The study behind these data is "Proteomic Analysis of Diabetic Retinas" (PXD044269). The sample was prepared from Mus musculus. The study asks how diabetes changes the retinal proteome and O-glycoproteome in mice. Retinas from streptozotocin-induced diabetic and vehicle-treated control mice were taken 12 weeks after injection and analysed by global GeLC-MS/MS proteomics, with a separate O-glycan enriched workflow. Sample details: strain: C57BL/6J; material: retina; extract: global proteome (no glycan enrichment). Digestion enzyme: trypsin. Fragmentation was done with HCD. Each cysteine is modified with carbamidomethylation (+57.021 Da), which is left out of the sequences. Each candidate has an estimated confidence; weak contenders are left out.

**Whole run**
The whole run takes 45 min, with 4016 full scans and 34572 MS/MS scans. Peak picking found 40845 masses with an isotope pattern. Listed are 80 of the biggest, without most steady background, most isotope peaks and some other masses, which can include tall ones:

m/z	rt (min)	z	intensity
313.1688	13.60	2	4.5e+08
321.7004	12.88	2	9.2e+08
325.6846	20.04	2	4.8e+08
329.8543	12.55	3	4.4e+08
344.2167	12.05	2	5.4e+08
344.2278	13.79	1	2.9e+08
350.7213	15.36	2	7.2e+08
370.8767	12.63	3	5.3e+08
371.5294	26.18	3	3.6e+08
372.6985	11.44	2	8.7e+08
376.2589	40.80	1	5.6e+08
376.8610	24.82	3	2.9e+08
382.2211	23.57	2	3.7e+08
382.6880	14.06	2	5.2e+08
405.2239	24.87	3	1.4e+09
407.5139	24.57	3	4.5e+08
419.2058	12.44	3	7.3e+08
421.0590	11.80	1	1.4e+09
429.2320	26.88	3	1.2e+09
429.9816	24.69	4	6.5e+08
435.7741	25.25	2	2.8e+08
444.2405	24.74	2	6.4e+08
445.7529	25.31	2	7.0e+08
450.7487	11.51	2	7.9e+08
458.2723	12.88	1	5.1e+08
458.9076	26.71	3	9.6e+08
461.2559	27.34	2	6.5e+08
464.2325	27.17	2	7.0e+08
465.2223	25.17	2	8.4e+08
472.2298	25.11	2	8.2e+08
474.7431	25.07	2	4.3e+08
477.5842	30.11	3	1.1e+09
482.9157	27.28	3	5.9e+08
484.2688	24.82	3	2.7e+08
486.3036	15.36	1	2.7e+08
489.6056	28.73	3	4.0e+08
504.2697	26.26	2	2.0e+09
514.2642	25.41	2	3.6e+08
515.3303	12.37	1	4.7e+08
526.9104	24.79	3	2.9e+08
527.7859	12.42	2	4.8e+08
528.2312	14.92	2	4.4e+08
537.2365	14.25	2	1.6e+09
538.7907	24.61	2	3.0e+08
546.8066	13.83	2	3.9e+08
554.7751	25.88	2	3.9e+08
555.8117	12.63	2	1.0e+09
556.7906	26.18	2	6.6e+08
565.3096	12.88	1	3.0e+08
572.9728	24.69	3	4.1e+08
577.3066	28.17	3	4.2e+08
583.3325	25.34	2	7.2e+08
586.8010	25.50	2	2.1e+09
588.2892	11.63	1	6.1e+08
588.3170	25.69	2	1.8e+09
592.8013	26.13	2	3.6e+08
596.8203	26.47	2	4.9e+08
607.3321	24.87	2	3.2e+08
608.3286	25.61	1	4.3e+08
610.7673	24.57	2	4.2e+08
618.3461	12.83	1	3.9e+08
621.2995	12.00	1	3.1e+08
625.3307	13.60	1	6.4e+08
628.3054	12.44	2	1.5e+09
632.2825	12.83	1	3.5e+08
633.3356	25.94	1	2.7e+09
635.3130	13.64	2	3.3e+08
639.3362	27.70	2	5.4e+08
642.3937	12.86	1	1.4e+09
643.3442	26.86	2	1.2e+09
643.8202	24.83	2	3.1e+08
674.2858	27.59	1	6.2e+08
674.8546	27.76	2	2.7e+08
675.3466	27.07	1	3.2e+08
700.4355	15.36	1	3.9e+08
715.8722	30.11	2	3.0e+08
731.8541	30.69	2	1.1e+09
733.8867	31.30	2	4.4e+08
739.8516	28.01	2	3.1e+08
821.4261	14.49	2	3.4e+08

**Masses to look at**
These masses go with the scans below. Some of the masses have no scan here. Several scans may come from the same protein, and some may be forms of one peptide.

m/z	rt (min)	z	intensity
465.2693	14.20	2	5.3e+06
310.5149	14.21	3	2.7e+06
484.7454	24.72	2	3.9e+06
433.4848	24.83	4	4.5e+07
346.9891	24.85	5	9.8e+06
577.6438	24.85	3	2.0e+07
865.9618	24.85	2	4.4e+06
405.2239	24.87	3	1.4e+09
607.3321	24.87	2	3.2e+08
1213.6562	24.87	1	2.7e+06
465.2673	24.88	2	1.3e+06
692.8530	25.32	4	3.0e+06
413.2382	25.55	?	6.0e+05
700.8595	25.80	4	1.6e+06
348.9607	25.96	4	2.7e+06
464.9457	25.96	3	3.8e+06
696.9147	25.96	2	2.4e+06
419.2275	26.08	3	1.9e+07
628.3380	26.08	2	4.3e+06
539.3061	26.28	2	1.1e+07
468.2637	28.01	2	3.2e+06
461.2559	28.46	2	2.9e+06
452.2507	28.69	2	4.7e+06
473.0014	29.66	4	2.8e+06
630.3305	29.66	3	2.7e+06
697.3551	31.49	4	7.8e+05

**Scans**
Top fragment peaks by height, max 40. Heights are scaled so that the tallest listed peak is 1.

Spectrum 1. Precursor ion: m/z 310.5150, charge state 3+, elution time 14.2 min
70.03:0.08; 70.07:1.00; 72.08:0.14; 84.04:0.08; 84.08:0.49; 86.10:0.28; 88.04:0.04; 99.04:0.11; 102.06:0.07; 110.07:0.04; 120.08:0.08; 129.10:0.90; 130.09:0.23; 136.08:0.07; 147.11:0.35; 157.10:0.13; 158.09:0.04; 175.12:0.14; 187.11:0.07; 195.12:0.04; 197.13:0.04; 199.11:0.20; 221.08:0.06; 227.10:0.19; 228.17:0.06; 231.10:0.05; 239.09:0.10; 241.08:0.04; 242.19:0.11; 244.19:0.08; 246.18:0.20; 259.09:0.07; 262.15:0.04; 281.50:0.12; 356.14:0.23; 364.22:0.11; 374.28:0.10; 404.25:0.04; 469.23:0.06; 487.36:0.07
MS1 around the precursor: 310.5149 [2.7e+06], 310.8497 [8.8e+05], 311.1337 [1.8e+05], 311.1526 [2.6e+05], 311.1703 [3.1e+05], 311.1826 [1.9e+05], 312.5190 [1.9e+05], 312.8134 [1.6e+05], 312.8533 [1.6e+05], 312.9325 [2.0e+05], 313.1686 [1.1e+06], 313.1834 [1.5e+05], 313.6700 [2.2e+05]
Peak identities: 70.07 (imm. P) | 129.10 (y_1-18) | 84.08 (imm. K-17) | 147.11 (y_1) | 86.10 (imm. L/I) | 130.09 (y_1-17) | 356.14 (internal-PEE) | 199.11 (internal-PE-28) | 246.18 (y_2) | 227.10 (internal-PE) | 72.08 (imm. V) | 157.10 (a_2) | 281.50 (y_7^3) | 242.19 (internal-LK) | 364.22 (y_6-18^2) | 374.28 (y_3) | 84.04 (imm. E-18) | 244.19 (y_4^2) | 102.06 (imm. E) | 487.36 (y_4) | 259.09 (internal-EE) | 228.17 (y_2-18) | 469.23 (internal-PEEL) | 231.10 (internal-EE-28) | 241.08 (internal-EE-18)
Plausible peptides:
* SPEELKVK (98%)
Protein: Alpha-crystallin B chain (Cryab, P23927)

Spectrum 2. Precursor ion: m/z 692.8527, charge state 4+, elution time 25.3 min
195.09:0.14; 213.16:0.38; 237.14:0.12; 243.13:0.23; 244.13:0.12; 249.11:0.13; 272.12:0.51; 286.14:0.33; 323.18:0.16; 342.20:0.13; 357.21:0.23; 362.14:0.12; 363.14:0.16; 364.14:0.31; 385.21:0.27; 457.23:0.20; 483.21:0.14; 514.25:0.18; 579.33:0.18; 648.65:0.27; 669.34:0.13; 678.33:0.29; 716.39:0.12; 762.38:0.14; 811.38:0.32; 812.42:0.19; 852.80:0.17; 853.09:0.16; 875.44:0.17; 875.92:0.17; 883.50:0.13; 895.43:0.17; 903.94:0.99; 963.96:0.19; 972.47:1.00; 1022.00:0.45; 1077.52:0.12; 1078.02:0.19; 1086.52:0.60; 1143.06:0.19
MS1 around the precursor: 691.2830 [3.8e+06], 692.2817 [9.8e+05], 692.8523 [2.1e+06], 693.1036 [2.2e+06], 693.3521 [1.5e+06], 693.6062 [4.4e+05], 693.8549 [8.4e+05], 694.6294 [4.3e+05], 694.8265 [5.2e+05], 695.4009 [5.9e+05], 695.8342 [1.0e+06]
Peak identities: 972.47 (y_16^2) | 903.94 (y_15^2) | 1086.52 (y_18^2) | 272.12 (internal-GDV) | 1022.00 (y_17^2) | 213.16 (b_2) | 286.14 (internal-LGD) | 811.38 (y_13^2) | 678.33 (y_11^2) | 385.21 (b_4) | 648.65 (y_16^3) | 243.13 (internal-IE) | 357.21 (a_4) | 457.23 (internal-DVIE) | 1078.02 (y_18-17^2) | 1143.06 (y_19^2) | 963.96 (y_16-17^2) | 579.33 (y_5) | 895.43 (y_15-17^2) | 875.44 (y_14^2) | 323.18 (internal-HGK) | 762.38 (y_19^3) | 195.09 (internal-HG) | 342.20 (internal-VIE) | 716.39 (y_6) | 1077.52 (y_18-18^2) | 237.14 (internal-VH)
Plausible peptides:
* VLGDVIEVHGKHEERQD[Dehydrated]EHGFISR (40%)
* VLGDVIEVHGKHEE[Dehydrated]RQDEHGFISR (20%)
* VLGDVIEVHGKHEERQDE[Dehydrated]HGFISR (20%)
The doubt is over which residue is modified.
Protein: Alpha-crystallin B chain (Cryab, P23927)

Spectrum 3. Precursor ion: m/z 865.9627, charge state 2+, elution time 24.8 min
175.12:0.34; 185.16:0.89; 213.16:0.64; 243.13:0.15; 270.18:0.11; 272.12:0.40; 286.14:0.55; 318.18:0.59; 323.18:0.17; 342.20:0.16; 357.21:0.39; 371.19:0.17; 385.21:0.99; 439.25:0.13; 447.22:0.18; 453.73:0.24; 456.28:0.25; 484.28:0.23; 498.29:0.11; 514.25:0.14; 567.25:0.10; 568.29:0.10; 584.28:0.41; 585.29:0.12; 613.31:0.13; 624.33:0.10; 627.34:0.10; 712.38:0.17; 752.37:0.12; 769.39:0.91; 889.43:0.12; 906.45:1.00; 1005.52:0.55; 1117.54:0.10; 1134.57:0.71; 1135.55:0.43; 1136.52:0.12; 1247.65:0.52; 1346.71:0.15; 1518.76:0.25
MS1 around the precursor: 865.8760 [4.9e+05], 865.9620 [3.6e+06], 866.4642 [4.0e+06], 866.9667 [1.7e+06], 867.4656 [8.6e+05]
Peak identities: 906.45 (y_7) | 385.21 (b_4) | 769.39 (y_6) | 185.16 (a_2) | 1134.57 (y_9) | 213.16 (b_2) | 318.18 (y_2) | 286.14 (internal-LGD) | 1005.52 (y_8) | 1247.65 (y_10) | 584.28 (y_4) | 272.12 (internal-GDV) | 357.21 (a_4) | 175.12 (y_1) | 1518.76 (y_13) | 456.28 (a_5) | 453.73 (y_7^2) | 484.28 (b_5) | 447.22 (y_3) | 712.38 (y_5) | 323.18 (internal-HGK) | 342.20 (internal-VIE) | 1346.71 (y_11) | 243.13 (internal-IE) | 889.43 (y_7-17) | 752.37 (y_6-17) | 270.18 (b_3) | 1117.54 (y_9-17) | 624.33 (y_10^2) | 567.25 (y_4-17)
Plausible peptides:
* VLGDVIEVHGKHEE[Methyl]R (80%)
* VLGDVIEVHGKHE[Methyl]ER (10%)
The doubt is over which residue is modified.
Protein: Alpha-crystallin B chain (Cryab, P23927)

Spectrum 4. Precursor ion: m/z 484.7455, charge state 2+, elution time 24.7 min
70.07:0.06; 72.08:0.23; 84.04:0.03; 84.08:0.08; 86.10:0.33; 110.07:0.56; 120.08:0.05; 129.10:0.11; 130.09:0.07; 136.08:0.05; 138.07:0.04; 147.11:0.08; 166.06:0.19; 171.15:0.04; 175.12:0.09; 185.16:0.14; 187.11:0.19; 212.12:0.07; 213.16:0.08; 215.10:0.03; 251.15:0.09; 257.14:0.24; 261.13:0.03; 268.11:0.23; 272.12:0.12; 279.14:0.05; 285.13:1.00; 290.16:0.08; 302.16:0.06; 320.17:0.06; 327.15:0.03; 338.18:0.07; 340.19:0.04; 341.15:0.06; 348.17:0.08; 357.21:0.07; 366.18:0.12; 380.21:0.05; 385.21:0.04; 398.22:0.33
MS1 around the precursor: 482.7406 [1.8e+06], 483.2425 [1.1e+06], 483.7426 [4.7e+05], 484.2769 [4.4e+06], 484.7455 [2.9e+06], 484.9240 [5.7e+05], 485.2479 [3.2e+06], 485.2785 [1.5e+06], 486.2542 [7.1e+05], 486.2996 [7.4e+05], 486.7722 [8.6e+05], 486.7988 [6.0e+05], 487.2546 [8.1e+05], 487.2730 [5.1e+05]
Peak identities: no ion series assigned
Plausible peptides: unknown

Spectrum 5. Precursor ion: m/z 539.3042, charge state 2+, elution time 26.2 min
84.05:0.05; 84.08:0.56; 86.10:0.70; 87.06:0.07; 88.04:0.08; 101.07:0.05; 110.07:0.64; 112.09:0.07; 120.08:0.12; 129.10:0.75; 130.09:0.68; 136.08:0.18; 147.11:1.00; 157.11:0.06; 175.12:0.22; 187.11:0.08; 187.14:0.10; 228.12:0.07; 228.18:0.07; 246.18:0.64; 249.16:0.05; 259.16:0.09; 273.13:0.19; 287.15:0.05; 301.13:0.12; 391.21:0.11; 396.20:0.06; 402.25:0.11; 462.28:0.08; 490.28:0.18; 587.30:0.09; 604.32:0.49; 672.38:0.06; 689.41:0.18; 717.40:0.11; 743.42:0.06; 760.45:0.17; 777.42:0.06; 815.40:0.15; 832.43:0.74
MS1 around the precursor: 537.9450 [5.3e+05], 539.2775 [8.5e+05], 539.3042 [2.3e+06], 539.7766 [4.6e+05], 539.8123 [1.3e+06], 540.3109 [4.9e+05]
Peak identities: 147.11 (y_1) | 129.10 (y_1-18) | 832.43 (b_7) | 86.10 (imm. L/I) | 130.09 (y_1-17) | 246.18 (y_2) | 84.08 (imm. K-17) | 604.32 (b_5) | 490.28 (b_4) | 689.41 (a_6) | 815.40 (b_7-17) | 120.08 (imm. F) | 391.21 (b_3) | 717.40 (b_6) | 587.30 (b_5-17) | 88.04 (imm. D) | 187.11 (internal-SV) | 462.28 (a_4) | 87.06 (imm. N) | 112.09 (imm. R-17) | 287.15 (b_2-17)
Plausible peptides:
* RFSVNLDVK (99%)
Protein: Alpha-crystallin B chain (Cryab, P23927)

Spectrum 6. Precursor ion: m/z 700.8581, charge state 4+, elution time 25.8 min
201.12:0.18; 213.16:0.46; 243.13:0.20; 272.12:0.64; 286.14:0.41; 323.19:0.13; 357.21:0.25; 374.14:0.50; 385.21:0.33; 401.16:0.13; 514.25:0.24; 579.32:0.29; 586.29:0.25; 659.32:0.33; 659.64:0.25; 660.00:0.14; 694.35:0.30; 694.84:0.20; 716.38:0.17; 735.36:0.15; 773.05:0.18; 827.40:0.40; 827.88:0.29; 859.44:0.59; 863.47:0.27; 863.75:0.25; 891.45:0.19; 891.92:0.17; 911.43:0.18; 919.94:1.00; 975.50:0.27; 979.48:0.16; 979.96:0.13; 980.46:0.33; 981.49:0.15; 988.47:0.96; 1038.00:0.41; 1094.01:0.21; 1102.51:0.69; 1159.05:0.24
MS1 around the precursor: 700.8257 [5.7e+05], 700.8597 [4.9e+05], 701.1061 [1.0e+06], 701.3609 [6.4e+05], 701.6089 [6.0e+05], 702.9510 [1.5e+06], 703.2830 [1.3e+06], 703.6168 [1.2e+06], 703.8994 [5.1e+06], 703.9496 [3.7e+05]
Peak identities: 919.94 (y_15^2) | 988.47 (y_16^2) | 1102.51 (y_9) | 272.12 (internal-GDV) | 859.44 (y_7) | 213.16 (b_2) | 1038.00 (y_17^2) | 286.14 (internal-LGD) | 827.40 (y_13^2) | 659.32 (y_16^3) | 385.21 (b_4) | 694.35 (y_11^2) | 579.32 (y_5) | 357.21 (a_4) | 1094.01 (y_18-17^2) | 243.13 (internal-IE) | 891.45 (y_14^2) | 201.12 (internal-IS) | 773.05 (y_19^3) | 911.43 (y_15-17^2) | 716.38 (y_6) | 979.48 (y_16-18^2) | 735.36 (y_18^3) | 979.96 (y_16-17^2) | 323.19 (internal-HGK)
Plausible peptides:
* VLGDVIEVHGKHEERQDE[Methyl]HGFISR (75%)
* VLGDVIEVHGKHEE[Methyl]RQDEHGFISR (10%)
The doubt is over which residue is modified.
Protein: Alpha-crystallin B chain (Cryab, P23927)

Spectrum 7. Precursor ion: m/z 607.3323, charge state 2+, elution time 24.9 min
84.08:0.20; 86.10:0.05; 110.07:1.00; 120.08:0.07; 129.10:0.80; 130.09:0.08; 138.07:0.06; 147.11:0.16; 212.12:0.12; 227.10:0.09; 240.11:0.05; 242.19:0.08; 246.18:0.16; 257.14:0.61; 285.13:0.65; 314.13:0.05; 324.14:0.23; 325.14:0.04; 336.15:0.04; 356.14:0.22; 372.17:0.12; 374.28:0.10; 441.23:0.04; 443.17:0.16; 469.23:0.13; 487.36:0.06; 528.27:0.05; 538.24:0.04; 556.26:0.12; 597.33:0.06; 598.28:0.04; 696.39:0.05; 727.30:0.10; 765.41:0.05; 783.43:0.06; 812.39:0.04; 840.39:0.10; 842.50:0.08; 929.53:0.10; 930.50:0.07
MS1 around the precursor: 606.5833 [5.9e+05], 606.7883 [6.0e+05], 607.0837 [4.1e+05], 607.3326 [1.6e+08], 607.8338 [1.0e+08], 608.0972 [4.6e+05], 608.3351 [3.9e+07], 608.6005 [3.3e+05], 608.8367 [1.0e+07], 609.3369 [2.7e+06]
Against scan 1, this peptide measures about 284.13 Da heavier. The peaks in common include that scan's y_1, y_2, y_3 and y_4.
Peak identities: 110.07 (imm. H) | 129.10 (y_1-18) | 285.13 (b_2) | 257.14 (a_2) | 356.14 (internal-PEE) | 84.08 (imm. K-17) | 147.11 (y_1) | 246.18 (y_2) | 443.17 (internal-SPEE) | 469.23 (internal-PEEL) | 372.17 (b_3) | 374.28 (y_3) | 727.30 (b_6) | 840.39 (b_7) | 929.53 (y_8) | 227.10 (internal-PE) | 130.09 (y_1-17) | 842.50 (y_7) | 242.19 (internal-LK) | 120.08 (imm. F) | 597.33 (internal-PEELK) | 487.36 (y_4) | 86.10 (imm. L/I) | 696.39 (internal-PEELKV) | 314.13 (internal-SPE)
Plausible peptides:
* HFSPEELKVK (99%)
Protein: Alpha-crystallin B chain (Cryab, P23927)

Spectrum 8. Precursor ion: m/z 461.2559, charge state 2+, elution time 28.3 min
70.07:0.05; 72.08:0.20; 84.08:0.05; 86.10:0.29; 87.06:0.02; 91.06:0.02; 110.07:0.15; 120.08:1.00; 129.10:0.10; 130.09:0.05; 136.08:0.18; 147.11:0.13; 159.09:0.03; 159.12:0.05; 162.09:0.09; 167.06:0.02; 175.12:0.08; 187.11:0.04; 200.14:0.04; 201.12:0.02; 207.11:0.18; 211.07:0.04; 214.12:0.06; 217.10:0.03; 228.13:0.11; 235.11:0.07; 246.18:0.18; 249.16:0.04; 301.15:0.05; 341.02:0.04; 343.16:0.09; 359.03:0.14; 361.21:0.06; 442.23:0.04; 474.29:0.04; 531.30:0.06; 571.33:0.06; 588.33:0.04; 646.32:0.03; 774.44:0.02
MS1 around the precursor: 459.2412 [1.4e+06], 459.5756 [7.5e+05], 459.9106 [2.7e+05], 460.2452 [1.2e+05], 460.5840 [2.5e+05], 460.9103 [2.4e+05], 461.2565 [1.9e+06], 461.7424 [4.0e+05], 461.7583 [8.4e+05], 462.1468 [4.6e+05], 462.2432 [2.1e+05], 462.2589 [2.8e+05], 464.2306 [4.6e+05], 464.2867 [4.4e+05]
Relative to scan 5, this peptide measures about 156.10 Da lighter. Shared peaks include scan 5's y_1 and y_2. Shifted by that mass: that scan's b_3 to 235.11 (b_2 here).
Peak identities: 120.08 (imm. F) | 86.10 (imm. L/I) | 72.08 (imm. V) | 207.11 (a_2) | 246.18 (y_2) | 147.11 (y_1) | 129.10 (y_1-18) | 343.16 (internal-NLD) | 235.11 (b_2) | 361.21 (y_3) | 214.12 (internal-VN) | 301.15 (internal-SVN) | 84.08 (imm. K-17) | 130.09 (y_1-17) | 474.29 (y_4) | 187.11 (internal-SV) | 588.33 (y_5) | 442.23 (internal-VNLD) | 217.10 (b_2-18) | 87.06 (imm. N) | 774.44 (y_7)
Plausible peptides:
* FSVNLDVK (99%)
Protein: Alpha-crystallin B chain (Cryab, P23927)

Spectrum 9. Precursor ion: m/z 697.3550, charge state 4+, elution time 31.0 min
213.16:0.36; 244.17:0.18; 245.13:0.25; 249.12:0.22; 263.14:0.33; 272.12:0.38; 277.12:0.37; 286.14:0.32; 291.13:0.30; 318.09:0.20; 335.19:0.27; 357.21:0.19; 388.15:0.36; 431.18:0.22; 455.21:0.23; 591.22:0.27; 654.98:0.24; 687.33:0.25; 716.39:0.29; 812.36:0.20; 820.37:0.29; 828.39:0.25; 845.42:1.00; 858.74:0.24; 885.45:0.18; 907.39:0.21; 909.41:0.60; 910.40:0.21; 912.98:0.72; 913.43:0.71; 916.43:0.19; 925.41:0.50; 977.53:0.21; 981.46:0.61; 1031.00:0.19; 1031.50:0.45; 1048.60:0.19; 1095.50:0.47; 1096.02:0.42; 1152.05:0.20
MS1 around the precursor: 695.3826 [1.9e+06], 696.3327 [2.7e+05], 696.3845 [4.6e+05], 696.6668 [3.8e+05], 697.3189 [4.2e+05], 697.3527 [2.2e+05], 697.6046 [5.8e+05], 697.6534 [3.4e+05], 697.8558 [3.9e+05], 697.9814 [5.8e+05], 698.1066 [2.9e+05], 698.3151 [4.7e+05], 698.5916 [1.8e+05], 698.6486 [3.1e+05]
Peak identities: 845.42 (y_7) | 981.46 (y_16^2) | 1095.50 (y_18^2) | 1031.50 (y_17^2 isotope) | 1096.02 (b_19-17^2) | 272.12 (internal-GDV) | 213.16 (b_2) | 286.14 (internal-LGD) | 820.37 (y_13^2) | 716.39 (y_6) | 687.33 (y_11^2) | 828.39 (y_7-17) | 858.74 (y_22^3) | 1152.05 (y_19^2) | 1031.00 (y_17^2)
Plausible peptides:
* VLGDVIEVHGKHEERQDEHGFISR (90%)
Protein: Alpha-crystallin B chain (Cryab, P23927)

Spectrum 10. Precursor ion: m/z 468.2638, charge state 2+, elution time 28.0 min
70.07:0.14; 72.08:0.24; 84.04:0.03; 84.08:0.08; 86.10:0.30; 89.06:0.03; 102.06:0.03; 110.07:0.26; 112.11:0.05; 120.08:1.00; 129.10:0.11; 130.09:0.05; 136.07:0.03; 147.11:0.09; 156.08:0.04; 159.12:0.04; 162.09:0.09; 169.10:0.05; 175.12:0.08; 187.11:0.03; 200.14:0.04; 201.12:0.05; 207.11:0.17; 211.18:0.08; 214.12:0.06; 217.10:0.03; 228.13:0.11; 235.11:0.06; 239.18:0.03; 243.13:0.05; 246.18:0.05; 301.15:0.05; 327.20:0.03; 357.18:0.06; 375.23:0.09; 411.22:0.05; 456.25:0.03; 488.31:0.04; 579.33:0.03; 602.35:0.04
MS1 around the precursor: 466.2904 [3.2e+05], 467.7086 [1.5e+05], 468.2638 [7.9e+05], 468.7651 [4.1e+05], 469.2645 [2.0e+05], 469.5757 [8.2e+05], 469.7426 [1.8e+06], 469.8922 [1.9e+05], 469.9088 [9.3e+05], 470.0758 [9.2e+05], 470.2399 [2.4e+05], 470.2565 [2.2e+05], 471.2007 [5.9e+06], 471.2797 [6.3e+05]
Peak identities: no ion series assigned
Plausible peptides: unassigned

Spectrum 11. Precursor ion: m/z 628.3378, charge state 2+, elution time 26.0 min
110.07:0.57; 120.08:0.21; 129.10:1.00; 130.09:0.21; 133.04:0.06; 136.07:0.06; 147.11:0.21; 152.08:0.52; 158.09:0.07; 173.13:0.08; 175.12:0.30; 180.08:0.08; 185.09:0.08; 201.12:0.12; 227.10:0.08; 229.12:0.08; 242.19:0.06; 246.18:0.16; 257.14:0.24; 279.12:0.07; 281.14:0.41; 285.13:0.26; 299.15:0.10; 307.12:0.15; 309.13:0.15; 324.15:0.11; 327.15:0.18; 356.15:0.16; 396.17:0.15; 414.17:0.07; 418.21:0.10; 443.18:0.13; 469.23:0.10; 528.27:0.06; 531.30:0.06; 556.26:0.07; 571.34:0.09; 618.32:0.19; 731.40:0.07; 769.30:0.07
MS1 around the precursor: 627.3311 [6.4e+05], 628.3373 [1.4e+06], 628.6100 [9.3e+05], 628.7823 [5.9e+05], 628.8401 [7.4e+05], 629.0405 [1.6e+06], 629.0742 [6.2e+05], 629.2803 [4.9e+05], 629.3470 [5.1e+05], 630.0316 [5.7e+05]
Compared with scan 7, the neutral mass is about 42.01 Da heavier. The peaks in common include scan 7's y_1 and y_2. Shifted by that mass: that scan's b_2 to 327.15, b_3 to 414.17, b_6 to 769.30.
Peak identities: 129.10 (y_1-18) | 110.07 (imm. H) | 152.08 (a_1) | 147.11 (y_1) | 120.08 (imm. F) | 130.09 (y_1-17) | 327.15 (b_2) | 356.15 (internal-PEE) | 246.18 (y_2) | 309.13 (b_2-18) | 396.17 (b_3-18) | 443.18 (internal-SPEE) | 299.15 (a_2) | 469.23 (internal-PEEL) | 180.08 (b_1) | 769.30 (b_6) | 414.17 (b_3)
Plausible peptides:
* [Acetyl]-HFSPEELKVK (85%)
Protein: Alpha-crystallin B chain (Cryab, P23927)

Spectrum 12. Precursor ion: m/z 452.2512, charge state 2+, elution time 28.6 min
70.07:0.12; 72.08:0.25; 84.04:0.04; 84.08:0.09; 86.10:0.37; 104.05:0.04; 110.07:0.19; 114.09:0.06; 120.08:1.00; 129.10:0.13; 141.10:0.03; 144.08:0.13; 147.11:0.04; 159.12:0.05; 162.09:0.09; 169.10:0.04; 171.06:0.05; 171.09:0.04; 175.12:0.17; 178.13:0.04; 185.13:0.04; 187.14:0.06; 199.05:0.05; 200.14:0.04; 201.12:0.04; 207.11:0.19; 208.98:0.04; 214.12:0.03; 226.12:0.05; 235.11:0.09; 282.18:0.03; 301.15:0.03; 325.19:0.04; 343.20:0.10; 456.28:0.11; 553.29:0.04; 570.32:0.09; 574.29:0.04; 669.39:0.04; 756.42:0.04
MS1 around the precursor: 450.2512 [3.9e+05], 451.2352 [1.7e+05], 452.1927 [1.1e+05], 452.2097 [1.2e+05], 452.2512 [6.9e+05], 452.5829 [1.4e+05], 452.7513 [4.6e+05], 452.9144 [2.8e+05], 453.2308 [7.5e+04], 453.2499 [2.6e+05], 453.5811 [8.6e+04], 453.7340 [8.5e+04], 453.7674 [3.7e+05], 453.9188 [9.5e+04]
Compared with scan 8, the neutral mass is about 18.01 Da lighter. Shared peaks include that scan's b_2 and y_1. Moved by the same mass: that scan's y_3 to 343.20, y_4 to 456.28, y_5 to 570.32, y_7 to 756.42.
Peak identities: 120.08 (imm. F) | 86.10 (imm. L/I) | 72.08 (imm. V) | 207.11 (a_2) | 129.10 (y_1-18) | 456.28 (y_4) | 343.20 (y_3) | 570.32 (y_5) | 84.08 (imm. K-17) | 235.11 (b_2) | 669.39 (y_6) | 325.19 (y_3-18) | 147.11 (y_1) | 756.42 (y_7) | 553.29 (y_5-17) | 301.15 (internal-SVN) | 214.12 (internal-VN)
Plausible peptides:
* FSVNLD[Dehydrated]VK (85%)
Protein: Alpha-crystallin B chain (Cryab, P23927)

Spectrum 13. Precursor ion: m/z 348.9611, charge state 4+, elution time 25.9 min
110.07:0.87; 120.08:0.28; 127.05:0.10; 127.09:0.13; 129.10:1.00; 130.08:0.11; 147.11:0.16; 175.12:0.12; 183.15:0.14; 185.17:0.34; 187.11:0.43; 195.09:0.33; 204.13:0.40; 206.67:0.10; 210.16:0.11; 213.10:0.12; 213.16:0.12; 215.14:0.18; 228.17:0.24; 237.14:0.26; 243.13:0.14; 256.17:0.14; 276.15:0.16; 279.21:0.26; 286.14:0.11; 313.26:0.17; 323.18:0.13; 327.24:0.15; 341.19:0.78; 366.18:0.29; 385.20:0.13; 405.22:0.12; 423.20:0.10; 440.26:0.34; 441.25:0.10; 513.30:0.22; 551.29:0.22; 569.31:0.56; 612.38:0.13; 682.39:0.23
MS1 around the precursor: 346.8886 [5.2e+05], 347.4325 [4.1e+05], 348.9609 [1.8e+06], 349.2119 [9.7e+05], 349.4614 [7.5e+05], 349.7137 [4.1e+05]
Peak identities: 129.10 (y_1-18) | 110.07 (imm. H) | 341.19 (y_3) | 569.31 (y_5) | 187.11 (y_2-17) | 204.13 (y_2) | 440.26 (y_4) | 185.17 (internal-VL-28) | 195.09 (internal-HG) | 366.18 (internal-EVH) | 237.14 (internal-VH) | 228.17 (b_2) | 682.39 (y_6) | 551.29 (y_5-18) | 215.14 (internal-IE-28) | 276.15 (y_5-18^2) | 147.11 (y_1) | 327.24 (b_3) | 243.13 (internal-IE) | 612.38 (b_6) | 213.16 (internal-VL) | 286.14 (internal-LGD) | 130.08 (y_1-17) | 210.16 (b_2-18)
Plausible peptides:
* VKVLGDVIEVHGK (99%)
Protein: Alpha-crystallin B chain (Cryab, P23927)

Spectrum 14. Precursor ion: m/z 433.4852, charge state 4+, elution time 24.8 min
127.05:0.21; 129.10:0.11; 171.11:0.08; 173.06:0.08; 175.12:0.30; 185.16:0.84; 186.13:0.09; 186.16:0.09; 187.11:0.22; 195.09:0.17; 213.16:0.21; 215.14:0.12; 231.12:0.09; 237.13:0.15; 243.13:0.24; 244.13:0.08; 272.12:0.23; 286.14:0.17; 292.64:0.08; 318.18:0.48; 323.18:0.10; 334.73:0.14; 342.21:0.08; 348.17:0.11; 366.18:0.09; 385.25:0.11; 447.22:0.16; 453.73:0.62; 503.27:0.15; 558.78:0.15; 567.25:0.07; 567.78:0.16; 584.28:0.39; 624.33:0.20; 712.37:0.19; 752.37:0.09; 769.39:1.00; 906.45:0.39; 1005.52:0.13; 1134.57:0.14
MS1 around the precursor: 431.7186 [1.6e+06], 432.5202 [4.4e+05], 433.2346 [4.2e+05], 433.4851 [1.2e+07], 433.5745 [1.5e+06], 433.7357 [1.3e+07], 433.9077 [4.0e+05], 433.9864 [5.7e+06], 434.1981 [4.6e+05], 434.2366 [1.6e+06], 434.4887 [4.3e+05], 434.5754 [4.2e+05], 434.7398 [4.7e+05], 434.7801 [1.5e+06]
Against scan 9, this peptide measures about 1055.48 Da lighter. The peaks in common include that scan's b_2. Moved by the same mass, divided by the ion's charge: scan 9's y_13^2 to 292.64 (y_4^2 here), y_16^2 to 453.73 (y_7^2 here), y_17^2 to 503.27 (y_8^2 here).
Peak identities: 769.39 (y_6) | 185.16 (a_2) | 453.73 (y_7^2) | 318.18 (y_2) | 584.28 (y_4) | 906.45 (y_7) | 175.12 (y_1) | 243.13 (internal-IE) | 272.12 (internal-GDV) | 213.16 (b_2) | 624.33 (y_10^2) | 712.37 (y_5) | 195.09 (internal-HG) | 286.14 (internal-LGD) | 447.22 (y_3) | 567.78 (y_9^2) | 558.78 (y_9-18^2) | 503.27 (y_8^2) | 237.13 (internal-VH) | 1005.52 (y_8) | 215.14 (internal-IE-28) | 348.17 (internal-EVH-18) | 323.18 (internal-HGK) | 366.18 (internal-EVH) | 752.37 (y_6-17) | 173.06 (internal-GD) | 292.64 (y_4^2) | 171.11 (internal-LG) | 567.25 (y_4-17)
Plausible peptides:
* VLGDVIEVHGKHEE[Methyl]R (85%)
Protein: Alpha-crystallin B chain (Cryab, P23927)

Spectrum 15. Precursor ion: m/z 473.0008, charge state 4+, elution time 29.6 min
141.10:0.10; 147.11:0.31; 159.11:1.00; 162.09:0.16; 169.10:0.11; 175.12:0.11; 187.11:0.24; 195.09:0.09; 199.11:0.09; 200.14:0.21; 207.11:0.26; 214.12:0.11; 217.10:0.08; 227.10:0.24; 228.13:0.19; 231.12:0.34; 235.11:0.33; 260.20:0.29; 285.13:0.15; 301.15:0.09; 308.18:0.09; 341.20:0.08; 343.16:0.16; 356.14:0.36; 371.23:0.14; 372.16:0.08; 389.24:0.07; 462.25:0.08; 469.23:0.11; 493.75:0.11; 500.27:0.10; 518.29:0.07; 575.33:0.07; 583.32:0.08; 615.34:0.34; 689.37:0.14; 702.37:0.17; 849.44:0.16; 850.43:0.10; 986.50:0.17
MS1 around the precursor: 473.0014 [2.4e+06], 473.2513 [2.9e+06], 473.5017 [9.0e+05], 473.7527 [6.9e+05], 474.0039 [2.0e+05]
Peak identities: 356.14 (internal-PEE) | 615.34 (y_5) | 235.11 (b_2) | 147.11 (y_1) | 260.20 (y_2) | 207.11 (a_2) | 702.37 (y_6) | 986.50 (y_8) | 343.16 (internal-NLD) | 849.44 (y_7) | 371.23 (y_3-18) | 493.75 (y_8^2) | 500.27 (y_4-18) | 308.18 (y_5^2) | 301.15 (internal-SVN) | 217.10 (b_2-18) | 518.29 (y_4) | 389.24 (y_3)
Plausible peptides:
* FSVNLDVKHFSPEELK (99%)
Protein: Alpha-crystallin B chain (Cryab, P23927)

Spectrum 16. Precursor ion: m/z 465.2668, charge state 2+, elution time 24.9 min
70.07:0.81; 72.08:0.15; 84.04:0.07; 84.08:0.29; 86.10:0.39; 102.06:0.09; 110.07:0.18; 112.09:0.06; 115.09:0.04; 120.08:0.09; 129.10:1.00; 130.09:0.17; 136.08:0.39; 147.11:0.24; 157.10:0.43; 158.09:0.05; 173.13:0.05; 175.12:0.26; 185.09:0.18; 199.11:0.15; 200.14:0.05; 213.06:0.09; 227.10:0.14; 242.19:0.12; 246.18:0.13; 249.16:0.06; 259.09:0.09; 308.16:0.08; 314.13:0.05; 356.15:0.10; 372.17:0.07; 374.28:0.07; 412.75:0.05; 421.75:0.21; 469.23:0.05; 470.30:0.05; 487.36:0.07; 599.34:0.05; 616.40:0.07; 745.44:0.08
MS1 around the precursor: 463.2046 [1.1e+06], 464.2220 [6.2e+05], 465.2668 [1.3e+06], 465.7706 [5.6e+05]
The same neutral mass as scan 1, in a different charge state, but 11 min later. Recurring here: that scan's y_1, y_2, y_3 and y_4.
Peak identities: 129.10 (y_1-18) | 70.07 (imm. P) | 157.10 (a_2) | 86.10 (imm. L/I) | 84.08 (imm. K-17) | 147.11 (y_1) | 421.75 (y_7^2) | 185.09 (b_2) | 130.09 (y_1-17) | 199.11 (internal-PE-28) | 72.08 (imm. V) | 227.10 (internal-PE) | 246.18 (y_2) | 242.19 (internal-LK) | 356.15 (internal-PEE) | 102.06 (imm. E) | 259.09 (internal-EE) | 745.44 (y_6) | 487.36 (y_4) | 84.04 (imm. E-18) | 374.28 (y_3) | 616.40 (y_5) | 412.75 (y_7-18^2) | 469.23 (internal-PEEL) | 314.13 (b_3)
Plausible peptides:
* SPEELKVK (99%)
Protein: Alpha-crystallin B chain (Cryab, P23927)

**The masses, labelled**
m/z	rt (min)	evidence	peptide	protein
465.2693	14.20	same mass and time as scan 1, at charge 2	SPEELKVK	Cryab
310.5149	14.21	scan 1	SPEELKVK	Cryab
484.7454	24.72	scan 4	not assigned	-
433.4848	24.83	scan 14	VLGDVIEVHGKHEE[Methyl]R	Cryab
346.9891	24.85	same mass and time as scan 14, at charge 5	VLGDVIEVHGKHEE[Methyl]R	Cryab
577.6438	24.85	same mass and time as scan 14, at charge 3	VLGDVIEVHGKHEE[Methyl]R	Cryab
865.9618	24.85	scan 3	VLGDVIEVHGKHEE[Methyl]R (site uncertain)	Cryab
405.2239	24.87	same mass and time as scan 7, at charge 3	HFSPEELKVK	Cryab
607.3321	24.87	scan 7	HFSPEELKVK	Cryab
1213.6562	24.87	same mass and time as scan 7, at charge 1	HFSPEELKVK	Cryab
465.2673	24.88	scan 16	SPEELKVK	Cryab
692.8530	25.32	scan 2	VLGDVIEVHGKHEERQD[Dehydrated]EHGFISR (site uncertain)	Cryab
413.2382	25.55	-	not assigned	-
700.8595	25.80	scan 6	VLGDVIEVHGKHEERQDE[Methyl]HGFISR (site uncertain)	Cryab
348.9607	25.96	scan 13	VKVLGDVIEVHGK	Cryab
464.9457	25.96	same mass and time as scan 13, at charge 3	VKVLGDVIEVHGK	Cryab
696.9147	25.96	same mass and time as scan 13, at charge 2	VKVLGDVIEVHGK	Cryab
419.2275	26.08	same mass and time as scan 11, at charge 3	[Acetyl]-HFSPEELKVK	Cryab
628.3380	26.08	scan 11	[Acetyl]-HFSPEELKVK	Cryab
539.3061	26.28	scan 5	RFSVNLDVK	Cryab
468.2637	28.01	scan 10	not assigned	-
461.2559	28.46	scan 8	FSVNLDVK	Cryab
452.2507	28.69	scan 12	FSVNLD[Dehydrated]VK	Cryab
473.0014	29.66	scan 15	FSVNLDVKHFSPEELK	Cryab
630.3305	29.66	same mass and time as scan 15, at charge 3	FSVNLDVKHFSPEELK	Cryab
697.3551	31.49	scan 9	VLGDVIEVHGKHEERQDEHGFISR	Cryab

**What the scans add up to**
- Scans 1, 2, 3, 5, 6, 7, 8, 9, 11, 12, 13, 14, 15 and 16: 8 peptides of Alpha-crystallin B chain (Cryab, P23927). These scans cover residues 74-116 of its 175 residues.